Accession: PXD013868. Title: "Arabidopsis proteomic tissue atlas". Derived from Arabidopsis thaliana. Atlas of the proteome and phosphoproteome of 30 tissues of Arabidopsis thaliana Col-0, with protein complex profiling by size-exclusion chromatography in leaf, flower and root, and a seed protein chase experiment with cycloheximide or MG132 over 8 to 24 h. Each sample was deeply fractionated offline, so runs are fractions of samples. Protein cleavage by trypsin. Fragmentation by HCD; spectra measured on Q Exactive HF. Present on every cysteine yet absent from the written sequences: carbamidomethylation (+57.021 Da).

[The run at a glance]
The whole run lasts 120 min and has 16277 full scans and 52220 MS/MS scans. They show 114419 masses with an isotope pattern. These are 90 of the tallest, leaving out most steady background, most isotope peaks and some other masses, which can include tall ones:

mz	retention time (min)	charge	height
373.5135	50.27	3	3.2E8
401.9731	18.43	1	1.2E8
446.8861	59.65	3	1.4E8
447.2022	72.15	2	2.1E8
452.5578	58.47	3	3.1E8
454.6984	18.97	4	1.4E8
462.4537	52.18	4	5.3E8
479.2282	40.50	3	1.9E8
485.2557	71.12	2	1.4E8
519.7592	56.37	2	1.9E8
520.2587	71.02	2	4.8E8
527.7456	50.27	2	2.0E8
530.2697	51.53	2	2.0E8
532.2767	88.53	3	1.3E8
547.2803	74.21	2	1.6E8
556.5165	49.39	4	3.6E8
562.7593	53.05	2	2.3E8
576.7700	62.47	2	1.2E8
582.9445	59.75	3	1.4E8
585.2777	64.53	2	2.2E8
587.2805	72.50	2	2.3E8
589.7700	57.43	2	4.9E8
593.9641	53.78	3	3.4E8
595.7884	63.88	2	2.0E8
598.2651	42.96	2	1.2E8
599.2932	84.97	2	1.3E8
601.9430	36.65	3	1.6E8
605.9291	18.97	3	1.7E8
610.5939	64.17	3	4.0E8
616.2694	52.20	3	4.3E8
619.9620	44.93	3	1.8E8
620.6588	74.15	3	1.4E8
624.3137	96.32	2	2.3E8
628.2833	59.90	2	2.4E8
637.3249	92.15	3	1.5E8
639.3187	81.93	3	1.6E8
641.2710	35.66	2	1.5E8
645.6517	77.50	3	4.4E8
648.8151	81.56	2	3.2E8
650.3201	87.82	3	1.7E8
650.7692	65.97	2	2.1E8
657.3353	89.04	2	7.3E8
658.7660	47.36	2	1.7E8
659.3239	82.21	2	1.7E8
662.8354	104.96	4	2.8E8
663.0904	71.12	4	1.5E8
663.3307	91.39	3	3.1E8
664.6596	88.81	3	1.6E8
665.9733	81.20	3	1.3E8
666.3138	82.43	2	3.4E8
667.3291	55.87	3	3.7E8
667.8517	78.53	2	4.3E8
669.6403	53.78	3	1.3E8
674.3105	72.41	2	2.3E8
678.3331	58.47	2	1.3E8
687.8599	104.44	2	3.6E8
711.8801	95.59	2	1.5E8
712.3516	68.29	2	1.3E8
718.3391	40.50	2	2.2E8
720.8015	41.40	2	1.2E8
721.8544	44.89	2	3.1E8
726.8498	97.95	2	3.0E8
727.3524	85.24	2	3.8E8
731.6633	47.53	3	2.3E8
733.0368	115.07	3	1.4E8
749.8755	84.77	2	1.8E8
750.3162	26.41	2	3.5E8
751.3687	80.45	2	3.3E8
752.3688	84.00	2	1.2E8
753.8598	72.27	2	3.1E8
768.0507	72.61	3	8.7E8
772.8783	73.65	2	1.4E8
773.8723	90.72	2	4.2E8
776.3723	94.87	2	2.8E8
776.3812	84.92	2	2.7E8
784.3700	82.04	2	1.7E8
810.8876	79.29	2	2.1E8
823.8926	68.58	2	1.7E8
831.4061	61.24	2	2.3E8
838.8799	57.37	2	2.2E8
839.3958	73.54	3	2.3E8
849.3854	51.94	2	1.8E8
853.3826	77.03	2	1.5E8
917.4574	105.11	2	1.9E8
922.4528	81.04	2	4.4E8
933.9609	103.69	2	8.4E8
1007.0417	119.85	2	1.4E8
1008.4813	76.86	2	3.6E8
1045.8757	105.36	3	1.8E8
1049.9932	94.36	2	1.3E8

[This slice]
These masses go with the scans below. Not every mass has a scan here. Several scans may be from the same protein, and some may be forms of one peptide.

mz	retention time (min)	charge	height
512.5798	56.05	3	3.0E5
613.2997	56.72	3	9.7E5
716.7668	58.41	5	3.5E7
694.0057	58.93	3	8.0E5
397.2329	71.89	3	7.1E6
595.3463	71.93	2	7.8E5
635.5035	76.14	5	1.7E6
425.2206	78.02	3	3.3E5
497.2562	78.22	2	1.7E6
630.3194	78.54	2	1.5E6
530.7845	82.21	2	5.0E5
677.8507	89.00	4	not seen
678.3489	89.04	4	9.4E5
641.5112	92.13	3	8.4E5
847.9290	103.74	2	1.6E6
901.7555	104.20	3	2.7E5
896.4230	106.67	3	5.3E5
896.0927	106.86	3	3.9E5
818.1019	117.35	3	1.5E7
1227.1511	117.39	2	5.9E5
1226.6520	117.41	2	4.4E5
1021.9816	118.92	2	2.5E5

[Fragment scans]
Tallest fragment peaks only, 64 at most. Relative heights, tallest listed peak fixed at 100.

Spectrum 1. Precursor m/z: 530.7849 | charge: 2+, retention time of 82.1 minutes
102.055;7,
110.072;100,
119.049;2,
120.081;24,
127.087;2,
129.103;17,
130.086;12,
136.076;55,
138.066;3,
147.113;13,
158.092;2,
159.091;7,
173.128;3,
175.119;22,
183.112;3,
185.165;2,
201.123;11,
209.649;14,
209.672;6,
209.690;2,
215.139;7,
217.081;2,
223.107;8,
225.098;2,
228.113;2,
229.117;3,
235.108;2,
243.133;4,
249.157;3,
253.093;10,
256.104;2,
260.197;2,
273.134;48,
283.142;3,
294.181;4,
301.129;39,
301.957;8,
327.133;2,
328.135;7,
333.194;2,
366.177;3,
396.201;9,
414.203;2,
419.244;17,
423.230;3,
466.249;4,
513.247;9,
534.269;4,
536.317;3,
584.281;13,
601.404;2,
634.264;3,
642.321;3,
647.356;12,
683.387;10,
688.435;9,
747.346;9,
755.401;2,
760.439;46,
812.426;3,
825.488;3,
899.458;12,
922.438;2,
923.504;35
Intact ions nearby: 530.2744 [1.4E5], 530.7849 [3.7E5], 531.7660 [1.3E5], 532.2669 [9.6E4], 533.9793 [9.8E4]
ID: HYLLDLMR
Match probability: 0.99
Runners-up: none
Protein: Clustered mitochondria protein (FMT, F4J5S1)
Fragment matches:
- imm. H, 110.072
- imm. Y, 136.076
- y1-NH3, 158.092
- y1, 175.119
- LD-CO internal, 201.123
- LD internal, 229.117
- a2, 273.134
- b2, 301.129
- b3-H2O, 396.201
- y3, 419.244
- y4, 534.269
- b5, 642.321
- y5, 647.356
- b6, 755.401
- y6, 760.439
- y7, 923.504
Probable co-eluting peptide: YSEFLTFR (2+, m/z 531.77): y4 536.317, y5 683.387, y6 812.426, y7 899.458

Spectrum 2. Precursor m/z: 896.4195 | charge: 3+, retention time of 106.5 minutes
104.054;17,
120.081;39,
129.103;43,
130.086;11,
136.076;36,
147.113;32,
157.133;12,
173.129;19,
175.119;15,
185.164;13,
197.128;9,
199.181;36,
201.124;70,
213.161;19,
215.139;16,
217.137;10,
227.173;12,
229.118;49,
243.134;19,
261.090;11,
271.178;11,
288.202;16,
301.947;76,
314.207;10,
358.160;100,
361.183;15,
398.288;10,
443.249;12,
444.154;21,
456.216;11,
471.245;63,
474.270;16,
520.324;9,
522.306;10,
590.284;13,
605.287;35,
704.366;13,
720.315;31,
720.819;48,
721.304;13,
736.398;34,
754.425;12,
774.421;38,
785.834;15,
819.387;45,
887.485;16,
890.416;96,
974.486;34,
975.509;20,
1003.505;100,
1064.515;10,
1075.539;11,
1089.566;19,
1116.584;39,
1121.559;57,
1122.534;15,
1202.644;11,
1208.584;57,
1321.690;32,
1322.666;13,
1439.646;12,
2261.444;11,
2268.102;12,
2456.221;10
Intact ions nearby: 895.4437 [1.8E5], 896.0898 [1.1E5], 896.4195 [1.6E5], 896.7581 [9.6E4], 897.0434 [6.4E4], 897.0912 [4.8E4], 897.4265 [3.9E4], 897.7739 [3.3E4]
ID: LGLHVSEPCADMEMIIADVNEQSK via the M+1 peak
Match probability: 0.99
Runners-up: none
Protein: Transducin/WD40 repeat-like superfamily protein (DAW1, F4JN30)
Fragment matches:
- imm. M, 104.054
- y1-H2O, 129.103
- y1-NH3, 130.086
- y1, 147.113
- PCAD internal, 444.154
- b5, 520.324
- b11 2+, 590.284
- y5, 605.287
- y6, 704.366
- b13 2+, 720.315
- b13 2+ isotope, 720.819
- b7, 736.398
- b14 2+, 785.834
- y7, 819.387
- y8, 890.416
- y9, 1003.505
- b10, 1064.515
- y10, 1116.584
- b13, 1439.646

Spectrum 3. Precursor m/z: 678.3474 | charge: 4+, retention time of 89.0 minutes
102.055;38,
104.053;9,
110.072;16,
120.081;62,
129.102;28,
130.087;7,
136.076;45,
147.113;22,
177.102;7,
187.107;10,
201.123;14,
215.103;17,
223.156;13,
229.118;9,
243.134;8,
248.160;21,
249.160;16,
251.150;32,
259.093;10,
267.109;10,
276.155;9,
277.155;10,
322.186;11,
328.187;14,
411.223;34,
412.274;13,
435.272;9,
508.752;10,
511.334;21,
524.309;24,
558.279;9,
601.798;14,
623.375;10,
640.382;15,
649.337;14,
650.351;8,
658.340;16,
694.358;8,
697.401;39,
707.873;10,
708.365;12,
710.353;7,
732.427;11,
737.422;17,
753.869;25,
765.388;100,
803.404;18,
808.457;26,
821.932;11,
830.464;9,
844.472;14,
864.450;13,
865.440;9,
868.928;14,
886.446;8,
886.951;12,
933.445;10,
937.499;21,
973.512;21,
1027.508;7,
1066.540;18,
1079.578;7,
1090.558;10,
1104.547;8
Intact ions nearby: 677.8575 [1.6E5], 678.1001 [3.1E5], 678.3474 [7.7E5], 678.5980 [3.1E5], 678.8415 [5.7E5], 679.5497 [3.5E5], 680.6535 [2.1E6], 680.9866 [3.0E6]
ID: HLAIGSDQGHVSLVDIEEANVLYTK via the M+2 peak
Match probability: 0.90
Runners-up: none
Protein: Transducin/WD40 repeat-like superfamily protein (DAW1, F4JN30)
Fragment matches:
- imm. E, 102.055
- imm. H, 110.072
- y1-H2O, 129.102
- y1-NH3, 130.087
- imm. Y, 136.076
- y1, 147.113
- VS internal, 187.107
- SL internal, 201.123
- VD internal, 215.103
- a2, 223.156
- DI internal, 229.118
- IE internal, 243.134
- y2, 248.160
- LY-CO internal, 249.160
- b2, 251.150
- EE internal, 259.093
- LY internal, 277.155
- b3, 322.186
- LVD internal, 328.187
- y3, 411.223
- b4, 435.272
- b10 2+, 508.752
- y4, 524.309
- b11 2+, 558.279
- b12 2+, 601.798
- y5, 623.375
- b13-H2O 2+, 649.337
- b13 2+, 658.340
- b7, 694.358
- b14 2+, 707.873
- y6, 737.422
- b15 2+, 765.388
- y7, 808.457
- b16 2+, 821.932
- b17 2+, 886.446
- b17 2+ isotope, 886.951
- y8, 937.499
- y9, 1066.540

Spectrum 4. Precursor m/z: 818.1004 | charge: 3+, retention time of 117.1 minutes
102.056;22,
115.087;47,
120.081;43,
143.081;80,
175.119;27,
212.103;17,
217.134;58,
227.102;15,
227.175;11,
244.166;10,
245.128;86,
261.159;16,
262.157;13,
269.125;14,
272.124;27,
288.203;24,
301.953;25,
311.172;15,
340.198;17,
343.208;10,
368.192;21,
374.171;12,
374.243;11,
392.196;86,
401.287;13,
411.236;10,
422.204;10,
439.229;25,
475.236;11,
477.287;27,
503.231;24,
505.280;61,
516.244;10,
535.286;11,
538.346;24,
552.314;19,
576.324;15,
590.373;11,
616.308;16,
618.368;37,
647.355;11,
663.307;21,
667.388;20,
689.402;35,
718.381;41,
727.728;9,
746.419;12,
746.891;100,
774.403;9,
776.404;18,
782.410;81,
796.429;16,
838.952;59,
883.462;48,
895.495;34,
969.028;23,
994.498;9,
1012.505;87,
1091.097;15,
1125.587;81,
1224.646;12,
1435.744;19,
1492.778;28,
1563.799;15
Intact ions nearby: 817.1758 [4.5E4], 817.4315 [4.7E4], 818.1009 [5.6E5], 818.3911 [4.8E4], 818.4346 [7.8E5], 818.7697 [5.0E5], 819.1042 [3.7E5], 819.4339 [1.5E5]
ID: AAEPFFLLAGPNVIESEEHILR
Match probability: 0.99
Runners-up: none
Protein: 2-dehydro-3-deoxyphosphooctonate aldolase 1 (KDSA1, Q9AV97)
Fragment matches:
- imm. E, 102.056
- a2, 115.087
- imm. F, 120.081
- b2, 143.081
- y1, 175.119
- PN internal, 212.103
- PF-CO internal, 217.134
- EP internal, 227.102
- LL internal, 227.175
- PF internal, 245.128
- FL internal, 261.159
- GPN internal, 269.125
- b3, 272.124
- y2, 288.203
- PNV internal, 311.172
- GPNV internal, 368.192
- EPF internal, 374.171
- FLL internal, 374.243
- PFF internal, 392.196
- y3, 401.287
- PFFL internal, 505.280
- b5, 516.244
- y4, 538.346
- PFFLL internal, 618.368
- y5, 667.388
- PFFLLA internal, 689.402
- y12 2+, 718.381
- y19 3+, 727.728
- y13 2+, 746.891
- b7, 776.404
- y14 2+, 782.410
- y6, 796.429
- y15 2+, 838.952
- y7, 883.462
- y16 2+, 895.495
- y17 2+, 969.028
- y8-H2O, 994.498
- y8, 1012.505
- y19 2+, 1091.097
- y9, 1125.587
- y12, 1435.744
- y13, 1492.778
- y14, 1563.799

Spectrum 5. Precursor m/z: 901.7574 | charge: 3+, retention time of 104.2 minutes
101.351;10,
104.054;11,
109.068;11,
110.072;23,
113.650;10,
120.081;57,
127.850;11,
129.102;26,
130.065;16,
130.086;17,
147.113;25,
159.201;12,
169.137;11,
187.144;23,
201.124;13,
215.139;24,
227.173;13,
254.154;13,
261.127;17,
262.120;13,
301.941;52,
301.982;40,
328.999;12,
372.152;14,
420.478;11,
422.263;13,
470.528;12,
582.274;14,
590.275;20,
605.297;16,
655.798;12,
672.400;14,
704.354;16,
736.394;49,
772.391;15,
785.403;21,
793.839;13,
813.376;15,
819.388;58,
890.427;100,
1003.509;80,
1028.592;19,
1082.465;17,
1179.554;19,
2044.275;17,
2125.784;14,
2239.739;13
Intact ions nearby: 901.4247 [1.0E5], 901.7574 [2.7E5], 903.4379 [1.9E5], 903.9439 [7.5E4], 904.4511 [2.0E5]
ID: LGLHVSEPCADMEM(ox)IIADVNEQSK via the M+1 peak
Match probability: 0.85
Runners-up: LGLHVSEPCADM(ox)EMIIADVNEQSK via the M+1 peak [0.05]
The site of the modification is ambiguous.
Protein: Transducin/WD40 repeat-like superfamily protein (DAW1, F4JN30)
Fragment matches, assuming the first:
- imm. M, 104.054
- imm. H, 110.072
- y1-H2O, 129.102
- y1-NH3, 130.086
- y1, 147.113
- M(ox)I internal, 261.127
- NEQ internal, 372.152
- b11 2+, 590.275
- y5, 605.297
- b12 2+, 655.798
- y6, 704.354
- b7, 736.394
- b14 2+, 793.839
- y7, 819.388
- y8, 890.427
- y9, 1003.509
- b11, 1179.554

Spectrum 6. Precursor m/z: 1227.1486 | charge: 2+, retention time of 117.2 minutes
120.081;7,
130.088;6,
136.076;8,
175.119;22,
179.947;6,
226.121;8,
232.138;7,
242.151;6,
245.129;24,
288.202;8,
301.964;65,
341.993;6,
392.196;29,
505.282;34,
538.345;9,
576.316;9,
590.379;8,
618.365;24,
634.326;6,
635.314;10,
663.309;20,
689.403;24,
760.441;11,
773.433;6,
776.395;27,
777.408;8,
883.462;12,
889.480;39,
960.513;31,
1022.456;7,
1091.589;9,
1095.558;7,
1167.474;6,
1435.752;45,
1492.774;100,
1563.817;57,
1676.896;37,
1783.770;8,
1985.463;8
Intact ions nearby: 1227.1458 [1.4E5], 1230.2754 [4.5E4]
ID: AAEPFFLLAGPNVIESEEHILR via the M+1 peak
Match probability: 0.90
Runners-up: none
Protein: 2-dehydro-3-deoxyphosphooctonate aldolase 1 (KDSA1, Q9AV97)
Fragment matches:
- imm. F, 120.081
- y1, 175.119
- LAG internal, 242.151
- PF internal, 245.129
- y2, 288.202
- PFF internal, 392.196
- PFFL internal, 505.282
- y4, 538.345
- PFFLL internal, 618.365
- a6, 635.314
- b6, 663.309
- PFFLLA internal, 689.403
- b7, 776.395
- y7, 883.462
- b8, 889.480
- b9, 960.513
- y12, 1435.752
- y13, 1492.774
- y14, 1563.817
- y15, 1676.896

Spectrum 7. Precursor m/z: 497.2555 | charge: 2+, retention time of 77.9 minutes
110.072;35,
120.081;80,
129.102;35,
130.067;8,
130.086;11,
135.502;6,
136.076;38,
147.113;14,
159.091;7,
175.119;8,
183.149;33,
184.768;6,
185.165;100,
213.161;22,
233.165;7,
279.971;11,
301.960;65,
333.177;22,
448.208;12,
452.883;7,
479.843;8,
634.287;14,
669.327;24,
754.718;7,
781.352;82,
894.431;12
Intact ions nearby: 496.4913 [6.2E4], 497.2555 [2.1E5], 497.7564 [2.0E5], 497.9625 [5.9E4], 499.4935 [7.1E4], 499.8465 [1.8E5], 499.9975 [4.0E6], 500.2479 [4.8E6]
ID: VLFWDGEK
Match probability: 0.99
Runners-up: none
Protein: Replication factor C subunit 1 (AT9943_LOCUS19747, A0A7G2FCM3)
Fragment matches:
- imm. F, 120.081
- y1-H2O, 129.102
- y1-NH3, 130.086
- y1, 147.113
- imm. W, 159.091
- a2, 185.165
- b2, 213.161
- y3, 333.177
- y4, 448.208
- y5, 634.287
- y6, 781.352
- y7, 894.431

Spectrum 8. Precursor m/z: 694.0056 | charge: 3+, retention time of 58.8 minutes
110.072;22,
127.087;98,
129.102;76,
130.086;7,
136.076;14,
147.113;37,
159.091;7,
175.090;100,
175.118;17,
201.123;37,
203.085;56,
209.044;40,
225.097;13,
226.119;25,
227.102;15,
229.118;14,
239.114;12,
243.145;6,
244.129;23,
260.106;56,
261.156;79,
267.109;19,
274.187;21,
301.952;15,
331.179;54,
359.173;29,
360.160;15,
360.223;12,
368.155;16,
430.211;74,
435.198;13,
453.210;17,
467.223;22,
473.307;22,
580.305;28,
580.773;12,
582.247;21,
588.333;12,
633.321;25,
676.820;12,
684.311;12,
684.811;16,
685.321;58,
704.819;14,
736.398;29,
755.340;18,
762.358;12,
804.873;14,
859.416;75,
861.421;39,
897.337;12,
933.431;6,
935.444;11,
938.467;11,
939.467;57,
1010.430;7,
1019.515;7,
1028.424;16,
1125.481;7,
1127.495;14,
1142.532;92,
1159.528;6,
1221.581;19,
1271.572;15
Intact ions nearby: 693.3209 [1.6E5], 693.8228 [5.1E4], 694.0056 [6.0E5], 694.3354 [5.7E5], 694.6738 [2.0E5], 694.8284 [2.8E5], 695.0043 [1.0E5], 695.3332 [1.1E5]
ID: AMGVIVTHEPGEPETEEVR
Match probability: 0.99
Runners-up: none
Protein: AT3g04350/T6K12_3 (At3g04350, Q9M8Z1)
Fragment matches:
- imm. H, 110.072
- a2, 175.090
- y1, 175.118
- VT internal, 201.123
- b2, 203.085
- EP internal, 227.102
- EV internal, 229.118
- TH internal, 239.114
- b3, 260.106
- HE internal, 267.109
- y2, 274.187
- a4, 331.179
- b4, 359.173
- THE internal, 368.155
- y7 2+, 430.211
- VTHE internal, 467.223
- y5, 633.321
- y12 2+, 704.819
- y13 2+, 755.340
- y6, 762.358
- y14 2+, 804.873
- y7, 859.416
- y15 2+, 861.421
- b9, 938.467
- y17 2+, 939.467
- y10, 1142.532
- b12, 1221.581
- y11, 1271.572

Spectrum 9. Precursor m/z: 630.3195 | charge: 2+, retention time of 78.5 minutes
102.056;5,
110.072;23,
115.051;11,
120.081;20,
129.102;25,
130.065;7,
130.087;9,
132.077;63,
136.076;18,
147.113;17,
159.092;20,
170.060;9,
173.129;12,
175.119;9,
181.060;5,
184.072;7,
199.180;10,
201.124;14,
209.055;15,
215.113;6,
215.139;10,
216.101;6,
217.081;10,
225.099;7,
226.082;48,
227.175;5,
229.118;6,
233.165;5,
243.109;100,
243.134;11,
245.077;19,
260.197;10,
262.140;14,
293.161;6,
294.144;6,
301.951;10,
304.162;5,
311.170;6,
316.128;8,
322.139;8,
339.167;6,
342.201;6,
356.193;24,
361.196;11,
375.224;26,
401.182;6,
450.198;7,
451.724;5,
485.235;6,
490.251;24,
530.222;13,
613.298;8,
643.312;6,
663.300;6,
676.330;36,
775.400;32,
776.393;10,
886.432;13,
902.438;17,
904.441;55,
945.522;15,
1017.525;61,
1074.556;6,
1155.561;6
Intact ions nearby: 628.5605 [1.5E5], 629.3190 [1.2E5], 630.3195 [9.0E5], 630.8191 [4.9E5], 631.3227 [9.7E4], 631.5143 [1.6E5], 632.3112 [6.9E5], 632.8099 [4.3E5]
ID: NQIEVWDLDK
Match probability: 0.99
Runners-up: none
Protein: Transducin/WD40 repeat-like superfamily protein (DAW1, F4JN30)
Fragment matches:
- imm. E, 102.056
- y1-H2O, 129.102
- y1-NH3, 130.087
- y1, 147.113
- imm. W, 159.092
- EV-CO internal, 201.124
- a2, 215.113
- IE-CO internal, 215.139
- b2-H2O, 225.099
- b2-NH3, 226.082
- EV internal, 229.118
- b2, 243.109
- IE internal, 243.134
- y2, 262.140
- b3-NH3, 339.167
- IEV internal, 342.201
- b3, 356.193
- y3, 375.224
- VWD internal, 401.182
- b4, 485.235
- y4, 490.251
- EVWD internal, 530.222
- y5, 676.330
- y6, 775.400
- y7-H2O, 886.432
- y7, 904.441
- y8, 1017.525

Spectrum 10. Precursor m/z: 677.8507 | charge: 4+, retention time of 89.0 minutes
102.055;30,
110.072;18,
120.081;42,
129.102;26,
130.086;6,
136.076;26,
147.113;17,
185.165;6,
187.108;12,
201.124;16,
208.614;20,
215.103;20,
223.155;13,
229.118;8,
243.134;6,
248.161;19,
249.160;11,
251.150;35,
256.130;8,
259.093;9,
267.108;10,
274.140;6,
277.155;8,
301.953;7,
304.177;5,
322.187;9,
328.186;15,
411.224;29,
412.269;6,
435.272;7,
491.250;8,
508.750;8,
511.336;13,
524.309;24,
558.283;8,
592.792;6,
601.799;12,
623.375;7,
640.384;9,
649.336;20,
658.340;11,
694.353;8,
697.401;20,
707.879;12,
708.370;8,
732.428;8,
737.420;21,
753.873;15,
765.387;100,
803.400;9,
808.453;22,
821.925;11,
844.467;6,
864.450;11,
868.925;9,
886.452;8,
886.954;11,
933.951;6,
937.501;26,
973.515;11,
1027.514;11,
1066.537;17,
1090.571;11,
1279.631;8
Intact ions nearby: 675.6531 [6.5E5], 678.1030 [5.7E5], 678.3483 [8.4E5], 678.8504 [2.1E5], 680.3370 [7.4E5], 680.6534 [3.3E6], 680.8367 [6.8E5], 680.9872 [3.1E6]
ID: HLAIGSDQGHVSLVDIEEANVLYTK
Match probability: 0.99
Runners-up: none
Protein: Transducin/WD40 repeat-like superfamily protein (DAW1, F4JN30)
Fragment matches:
- imm. E, 102.055
- imm. H, 110.072
- y1-H2O, 129.102
- y1-NH3, 130.086
- imm. Y, 136.076
- y1, 147.113
- VS internal, 187.108
- SL internal, 201.124
- VD internal, 215.103
- a2, 223.155
- DI internal, 229.118
- IE internal, 243.134
- y2, 248.161
- LY-CO internal, 249.160
- b2, 251.150
- EE internal, 259.093
- LY internal, 277.155
- b3-H2O, 304.177
- b3, 322.187
- LVD internal, 328.186
- y3, 411.224
- b4, 435.272
- b10 2+, 508.750
- y4, 524.309
- b11 2+, 558.283
- b12-H2O 2+, 592.792
- b12 2+, 601.799
- y5, 623.375
- b13-H2O 2+, 649.336
- b13 2+, 658.340
- b7, 694.353
- b14 2+, 707.879
- y6, 737.420
- b15 2+, 765.387
- y7, 808.453
- b16 2+, 821.925
- b17 2+, 886.452
- b17 2+ isotope, 886.954
- y8, 937.501
- y9, 1066.537

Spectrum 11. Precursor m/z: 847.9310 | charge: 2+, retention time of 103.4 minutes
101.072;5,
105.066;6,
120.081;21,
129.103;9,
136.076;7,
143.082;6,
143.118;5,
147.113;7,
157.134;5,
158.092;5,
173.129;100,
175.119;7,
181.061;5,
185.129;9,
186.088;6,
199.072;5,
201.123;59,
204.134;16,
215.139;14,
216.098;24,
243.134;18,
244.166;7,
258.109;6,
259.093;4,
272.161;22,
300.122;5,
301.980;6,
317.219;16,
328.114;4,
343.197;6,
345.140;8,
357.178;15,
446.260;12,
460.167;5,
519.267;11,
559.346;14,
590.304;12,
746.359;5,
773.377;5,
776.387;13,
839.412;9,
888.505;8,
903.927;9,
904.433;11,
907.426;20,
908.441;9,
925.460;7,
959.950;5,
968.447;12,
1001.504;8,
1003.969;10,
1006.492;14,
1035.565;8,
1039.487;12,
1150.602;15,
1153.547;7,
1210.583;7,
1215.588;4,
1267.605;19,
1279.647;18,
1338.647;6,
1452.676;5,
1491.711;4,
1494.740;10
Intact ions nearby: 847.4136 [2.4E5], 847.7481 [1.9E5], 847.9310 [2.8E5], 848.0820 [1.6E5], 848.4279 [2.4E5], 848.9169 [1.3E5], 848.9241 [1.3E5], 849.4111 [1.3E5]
ID: SISQEDFDTILELGK
Match probability: 0.99
Runners-up: none
Protein: Replication factor C subunit 1 (AT9943_LOCUS19747, A0A7G2FCM3)
Fragment matches:
- imm. Q, 101.072
- imm. F, 120.081
- y1-H2O, 129.103
- y1, 147.113
- a2, 173.129
- b2, 201.123
- y2, 204.134
- TI internal, 215.139
- SQ internal, 216.098
- LE internal, 243.134
- QE internal, 258.109
- y3, 317.219
- SQE internal, 345.140
- y4, 446.260
- SQED internal, 460.167
- y5, 559.346
- precursor-NH3 2+, 839.412
- y8, 888.505
- y9, 1035.565
- y10, 1150.602
- y11, 1279.647
- b13, 1491.711
- y13, 1494.740

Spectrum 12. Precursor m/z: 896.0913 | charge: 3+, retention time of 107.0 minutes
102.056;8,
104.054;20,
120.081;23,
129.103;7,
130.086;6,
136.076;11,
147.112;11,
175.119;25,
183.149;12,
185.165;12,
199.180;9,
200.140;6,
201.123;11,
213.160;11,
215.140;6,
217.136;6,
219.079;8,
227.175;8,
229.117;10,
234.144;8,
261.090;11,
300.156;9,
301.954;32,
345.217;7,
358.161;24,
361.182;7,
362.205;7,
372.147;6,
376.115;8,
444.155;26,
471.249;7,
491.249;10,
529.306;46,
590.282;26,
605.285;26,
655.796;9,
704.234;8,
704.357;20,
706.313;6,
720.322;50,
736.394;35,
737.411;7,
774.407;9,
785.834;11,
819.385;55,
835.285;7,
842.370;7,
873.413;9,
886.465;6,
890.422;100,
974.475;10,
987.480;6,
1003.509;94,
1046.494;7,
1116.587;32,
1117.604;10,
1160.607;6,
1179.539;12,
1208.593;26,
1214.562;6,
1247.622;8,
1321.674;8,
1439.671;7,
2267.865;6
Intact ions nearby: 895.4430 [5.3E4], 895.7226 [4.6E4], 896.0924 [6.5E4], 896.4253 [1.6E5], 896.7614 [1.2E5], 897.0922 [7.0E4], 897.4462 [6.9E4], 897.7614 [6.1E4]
ID: LGLHVSEPCADMEMIIADVNEQSK
Match probability: 0.99
Runners-up: none
Protein: Transducin/WD40 repeat-like superfamily protein (DAW1, F4JN30)
Fragment matches:
- imm. E, 102.056
- imm. M, 104.054
- y1-H2O, 129.103
- y1-NH3, 130.086
- y1, 147.112
- II-CO internal, 199.180
- II internal, 227.175
- y2, 234.144
- ME internal, 261.090
- IAD internal, 300.156
- y3, 362.205
- DME internal, 376.115
- PCAD internal, 444.155
- y4, 491.249
- b11 2+, 590.282
- y5, 605.285
- b12 2+, 655.796
- PCADME internal, 704.234
- y6, 704.357
- b13 2+, 720.322
- b7, 736.394
- b14 2+, 785.834
- y7, 819.385
- b15 2+, 842.370
- y8, 890.422
- y9, 1003.509
- b10-H2O, 1046.494
- y10, 1116.587
- b11, 1179.539
- y11, 1247.622

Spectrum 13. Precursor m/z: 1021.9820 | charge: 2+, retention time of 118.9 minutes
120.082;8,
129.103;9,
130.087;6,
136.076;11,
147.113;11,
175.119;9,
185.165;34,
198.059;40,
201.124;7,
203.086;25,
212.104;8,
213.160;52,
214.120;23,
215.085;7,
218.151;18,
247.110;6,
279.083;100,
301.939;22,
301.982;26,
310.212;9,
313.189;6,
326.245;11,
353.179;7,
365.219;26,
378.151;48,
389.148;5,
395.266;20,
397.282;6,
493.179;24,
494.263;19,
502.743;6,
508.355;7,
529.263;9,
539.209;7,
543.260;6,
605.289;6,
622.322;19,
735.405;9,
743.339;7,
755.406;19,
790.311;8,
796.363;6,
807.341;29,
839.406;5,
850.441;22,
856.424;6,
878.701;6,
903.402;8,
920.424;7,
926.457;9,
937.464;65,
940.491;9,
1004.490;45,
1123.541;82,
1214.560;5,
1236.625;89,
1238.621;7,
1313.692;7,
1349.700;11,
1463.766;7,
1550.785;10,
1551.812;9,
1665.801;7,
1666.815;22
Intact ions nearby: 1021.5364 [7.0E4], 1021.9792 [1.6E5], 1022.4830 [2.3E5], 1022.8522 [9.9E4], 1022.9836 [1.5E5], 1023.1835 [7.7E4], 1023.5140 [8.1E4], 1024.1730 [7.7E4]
ID: MM(ox)VDSNILWSDIQEFAK
Match probability: 0.50
Runners-up: M(ox)MVDSNILWSDIQEFAK [0.45]
The site of the modification is ambiguous.
Protein: Clustered mitochondria protein (FMT, F4J5S1)
Fragment matches, assuming the first:
- imm. F, 120.082
- y1-H2O, 129.103
- y1-NH3, 130.087
- y1, 147.113
- y2-NH3, 201.124
- b2-CH4SO, 215.085
- y2, 218.151
- M(ox)V internal, 247.110
- b2, 279.083
- y3, 365.219
- b3, 378.151
- WSD internal, 389.148
- b4, 493.179
- y4, 494.263
- y5-NH3, 605.289
- y5, 622.322
- y6, 735.405
- b7-CH4SO, 743.339
- b7-NH3, 790.311
- b7, 807.341
- y7, 850.441
- b8-CH4SO, 856.424
- b8-NH3, 903.402
- b8, 920.424
- y8, 937.464
- y9, 1123.541
- y10, 1236.625
- y11, 1349.700
- y12, 1463.766
- y13, 1550.785
- y14, 1665.801

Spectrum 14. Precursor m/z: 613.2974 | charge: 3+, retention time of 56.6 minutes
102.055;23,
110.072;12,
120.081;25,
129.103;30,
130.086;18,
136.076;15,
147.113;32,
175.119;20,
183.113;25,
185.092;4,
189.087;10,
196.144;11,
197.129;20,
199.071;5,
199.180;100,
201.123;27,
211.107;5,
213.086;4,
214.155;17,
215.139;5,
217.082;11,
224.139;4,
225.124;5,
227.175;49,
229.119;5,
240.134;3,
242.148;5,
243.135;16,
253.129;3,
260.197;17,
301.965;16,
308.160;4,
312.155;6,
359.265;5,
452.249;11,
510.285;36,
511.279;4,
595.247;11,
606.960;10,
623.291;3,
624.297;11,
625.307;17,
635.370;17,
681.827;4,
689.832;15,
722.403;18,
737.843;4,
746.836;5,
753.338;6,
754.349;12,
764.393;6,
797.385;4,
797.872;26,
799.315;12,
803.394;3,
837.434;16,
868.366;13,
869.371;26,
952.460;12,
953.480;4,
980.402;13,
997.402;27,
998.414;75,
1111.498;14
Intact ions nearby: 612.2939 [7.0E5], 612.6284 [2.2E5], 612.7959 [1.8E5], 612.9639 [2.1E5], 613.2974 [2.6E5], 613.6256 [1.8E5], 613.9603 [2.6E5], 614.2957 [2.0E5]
ID: QLSEEDDVRPTLYDR via the M+2 peak
Match probability: 0.98
Runners-up: none
Protein: hypothetical protein (At3g55960, A0A654FG71)
Fragment matches:
- imm. E, 102.055
- imm. Y, 136.076
- y1, 175.119
- a2, 214.155
- b2-H2O, 224.139
- b2-NH3, 225.124
- b2, 242.148
- b3-NH3, 312.155
- y8 2+, 510.285
- precursor-NH3 3+, 606.960
- y10 2+, 625.307
- y11 2+, 689.832
- y12 2+, 754.349
- y6, 764.393
- y13 2+, 797.872
- b7-H2O, 799.315

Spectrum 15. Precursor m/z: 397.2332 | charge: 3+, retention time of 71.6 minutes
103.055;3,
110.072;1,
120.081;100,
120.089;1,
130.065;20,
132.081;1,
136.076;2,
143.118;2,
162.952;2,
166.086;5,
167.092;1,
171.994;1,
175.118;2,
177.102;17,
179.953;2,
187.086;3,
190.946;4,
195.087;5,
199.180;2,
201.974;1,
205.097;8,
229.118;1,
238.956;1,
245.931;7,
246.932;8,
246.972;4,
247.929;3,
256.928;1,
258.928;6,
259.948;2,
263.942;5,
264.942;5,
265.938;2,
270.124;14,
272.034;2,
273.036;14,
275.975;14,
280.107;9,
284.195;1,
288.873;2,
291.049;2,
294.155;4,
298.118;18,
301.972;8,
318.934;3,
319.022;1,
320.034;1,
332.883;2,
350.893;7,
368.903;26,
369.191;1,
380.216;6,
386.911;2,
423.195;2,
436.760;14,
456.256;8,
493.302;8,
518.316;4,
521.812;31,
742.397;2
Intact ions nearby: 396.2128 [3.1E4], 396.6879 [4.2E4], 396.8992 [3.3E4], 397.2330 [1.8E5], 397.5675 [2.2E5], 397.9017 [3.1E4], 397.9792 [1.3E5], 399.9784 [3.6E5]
ID: FGIIFRPSPR
Match probability: 0.99
Runners-up: none
Protein: NADH dehydrogenase [ubiquinone] iron-sulfur protein 7, mitochondrial (At5g11770, Q42577)
Fragment matches:
- imm. F, 120.081
- y1, 175.118
- a2, 177.102
- b2-H2O, 187.086
- b2, 205.097
- GII internal, 284.195
- y6 2+, 380.216
- y7 2+, 436.760
- y4, 456.256
- y8 2+, 493.302
- y9 2+, 521.812
- y6-NH3, 742.397

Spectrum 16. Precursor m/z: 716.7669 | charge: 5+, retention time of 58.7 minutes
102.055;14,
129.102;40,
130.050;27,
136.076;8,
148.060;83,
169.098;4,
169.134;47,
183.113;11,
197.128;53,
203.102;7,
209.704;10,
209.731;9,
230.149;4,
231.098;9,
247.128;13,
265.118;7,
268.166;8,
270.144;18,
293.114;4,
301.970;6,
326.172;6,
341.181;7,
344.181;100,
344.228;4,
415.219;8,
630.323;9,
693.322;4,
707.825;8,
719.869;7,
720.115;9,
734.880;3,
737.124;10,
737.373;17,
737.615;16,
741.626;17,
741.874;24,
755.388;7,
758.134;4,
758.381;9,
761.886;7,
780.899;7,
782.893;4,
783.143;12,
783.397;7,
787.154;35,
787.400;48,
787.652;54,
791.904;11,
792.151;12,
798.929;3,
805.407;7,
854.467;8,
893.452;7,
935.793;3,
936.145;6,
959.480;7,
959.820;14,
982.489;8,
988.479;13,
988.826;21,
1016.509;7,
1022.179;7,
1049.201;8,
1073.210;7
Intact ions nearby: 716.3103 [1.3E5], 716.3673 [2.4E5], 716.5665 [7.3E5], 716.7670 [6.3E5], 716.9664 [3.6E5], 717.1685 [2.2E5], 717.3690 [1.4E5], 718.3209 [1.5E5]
ID: no reliable match

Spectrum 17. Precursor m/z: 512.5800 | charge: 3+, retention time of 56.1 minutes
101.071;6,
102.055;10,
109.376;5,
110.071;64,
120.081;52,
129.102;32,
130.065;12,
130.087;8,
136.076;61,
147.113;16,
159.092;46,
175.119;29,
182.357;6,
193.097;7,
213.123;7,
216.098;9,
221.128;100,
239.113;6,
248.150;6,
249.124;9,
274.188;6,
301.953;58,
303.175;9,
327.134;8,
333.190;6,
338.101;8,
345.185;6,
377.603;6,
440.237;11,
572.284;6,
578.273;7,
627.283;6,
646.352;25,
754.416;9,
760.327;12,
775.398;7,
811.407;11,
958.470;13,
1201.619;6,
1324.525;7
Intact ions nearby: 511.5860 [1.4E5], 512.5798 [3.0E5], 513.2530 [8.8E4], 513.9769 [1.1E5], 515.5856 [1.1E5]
ID: TFNSQFEELHQR
Match probability: 0.99
Runners-up: none
Protein: Exocyst complex component EXO70A3 (EXO70A3, F4KG58)
Fragment matches:
- imm. Q, 101.071
- imm. E, 102.055
- imm. H, 110.071
- imm. F, 120.081
- y1, 175.119
- SQ internal, 216.098
- a2, 221.128
- b2, 249.124
- y2, 303.175
- y3, 440.237
- y9-H2O 2+, 578.273
- y6, 811.407
- y7, 958.470

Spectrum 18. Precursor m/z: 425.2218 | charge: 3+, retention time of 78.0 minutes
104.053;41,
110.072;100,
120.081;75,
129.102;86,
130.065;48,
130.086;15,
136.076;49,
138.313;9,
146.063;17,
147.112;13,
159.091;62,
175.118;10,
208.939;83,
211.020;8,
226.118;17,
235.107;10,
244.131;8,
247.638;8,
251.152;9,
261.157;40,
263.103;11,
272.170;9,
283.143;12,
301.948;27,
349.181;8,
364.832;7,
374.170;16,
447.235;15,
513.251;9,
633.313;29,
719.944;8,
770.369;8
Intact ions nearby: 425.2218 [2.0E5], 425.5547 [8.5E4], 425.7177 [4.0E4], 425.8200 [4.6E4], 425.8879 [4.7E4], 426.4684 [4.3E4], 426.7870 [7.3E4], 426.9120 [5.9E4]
ID: KDFLHWWNK
Match probability: 0.99
Runners-up: none
Protein: NADH dehydrogenase [ubiquinone] iron-sulfur protein 7, mitochondrial (At5g11770, Q42577)
Fragment matches:
- imm. H, 110.072
- imm. F, 120.081
- y1-H2O, 129.102
- y1-NH3, 130.086
- y1, 147.112
- imm. W, 159.091
- b2-H2O, 226.118
- DF-CO internal, 235.107
- b2, 244.131
- LH internal, 251.152
- y2, 261.157
- DF internal, 263.103
- b3-NH3, 374.170
- y3, 447.235
- y4, 633.313
- y5, 770.369

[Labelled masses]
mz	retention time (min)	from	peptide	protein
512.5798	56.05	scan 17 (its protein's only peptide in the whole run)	TFNSQFEELHQR	EXO70A3 (rests on one peptide)
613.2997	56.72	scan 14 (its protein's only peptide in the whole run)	QLSEEDDVRPTLYDR via the M+2 peak	hypothetical protein (A0A654FG71) (rests on one peptide)
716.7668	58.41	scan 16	unknown	-
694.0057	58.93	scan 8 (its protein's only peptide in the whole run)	AMGVIVTHEPGEPETEEVR	AT3g04350/T6K12_3 (Q9M8Z1) (rests on one peptide)
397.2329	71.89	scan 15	FGIIFRPSPR	At5g11770
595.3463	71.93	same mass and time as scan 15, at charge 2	FGIIFRPSPR	At5g11770
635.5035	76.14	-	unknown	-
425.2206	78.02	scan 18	KDFLHWWNK	At5g11770
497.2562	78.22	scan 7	VLFWDGEK	Replication factor C subunit 1 (A0A7G2FCM3)
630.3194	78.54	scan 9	NQIEVWDLDK	DAW1
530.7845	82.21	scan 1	HYLLDLMR	FMT
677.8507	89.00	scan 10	HLAIGSDQGHVSLVDIEEANVLYTK	DAW1
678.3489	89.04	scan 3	HLAIGSDQGHVSLVDIEEANVLYTK via the M+2 peak	DAW1
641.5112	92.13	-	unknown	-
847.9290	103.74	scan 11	SISQEDFDTILELGK	Replication factor C subunit 1 (A0A7G2FCM3)
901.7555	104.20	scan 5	LGLHVSEPCADMEM(ox)IIADVNEQSK via the M+1 peak (site uncertain)	DAW1
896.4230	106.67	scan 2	LGLHVSEPCADMEMIIADVNEQSK via the M+1 peak	DAW1
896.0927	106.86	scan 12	LGLHVSEPCADMEMIIADVNEQSK	DAW1
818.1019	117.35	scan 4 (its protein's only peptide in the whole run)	AAEPFFLLAGPNVIESEEHILR	KDSA1 (rests on one peptide)
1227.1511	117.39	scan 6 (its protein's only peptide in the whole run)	AAEPFFLLAGPNVIESEEHILR via the M+1 peak	KDSA1 (rests on one peptide)
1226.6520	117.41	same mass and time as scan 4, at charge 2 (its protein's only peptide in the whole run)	AAEPFFLLAGPNVIESEEHILR	KDSA1 (rests on one peptide)
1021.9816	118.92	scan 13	MM(ox)VDSNILWSDIQEFAK (site uncertain)	FMT

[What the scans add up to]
- Scans 1 and 13: 2 peptides of Clustered mitochondria protein (FMT, F4J5S1). These scans cover residues 654-661 and 942-958 of its 1407 residues.
- Scans 2, 3, 5, 9, 10 and 12: 3 peptides of Transducin/WD40 repeat-like superfamily protein (DAW1, F4JN30). These scans cover residues 101-110, 327-350 and 577-601 of its 1050 residues.
- Scans 7 and 11: 2 peptides of Replication factor C subunit 1 (AT9943_LOCUS19747, A0A7G2FCM3). These scans cover residues 97-104 and 1174-1188 of its 1341 residues.
- Scans 15 and 18: 2 peptides of NADH dehydrogenase [ubiquinone] iron-sulfur protein 7, mitochondrial (At5g11770, Q42577). These scans cover residues 111-120 and 210-218 of its 218 residues.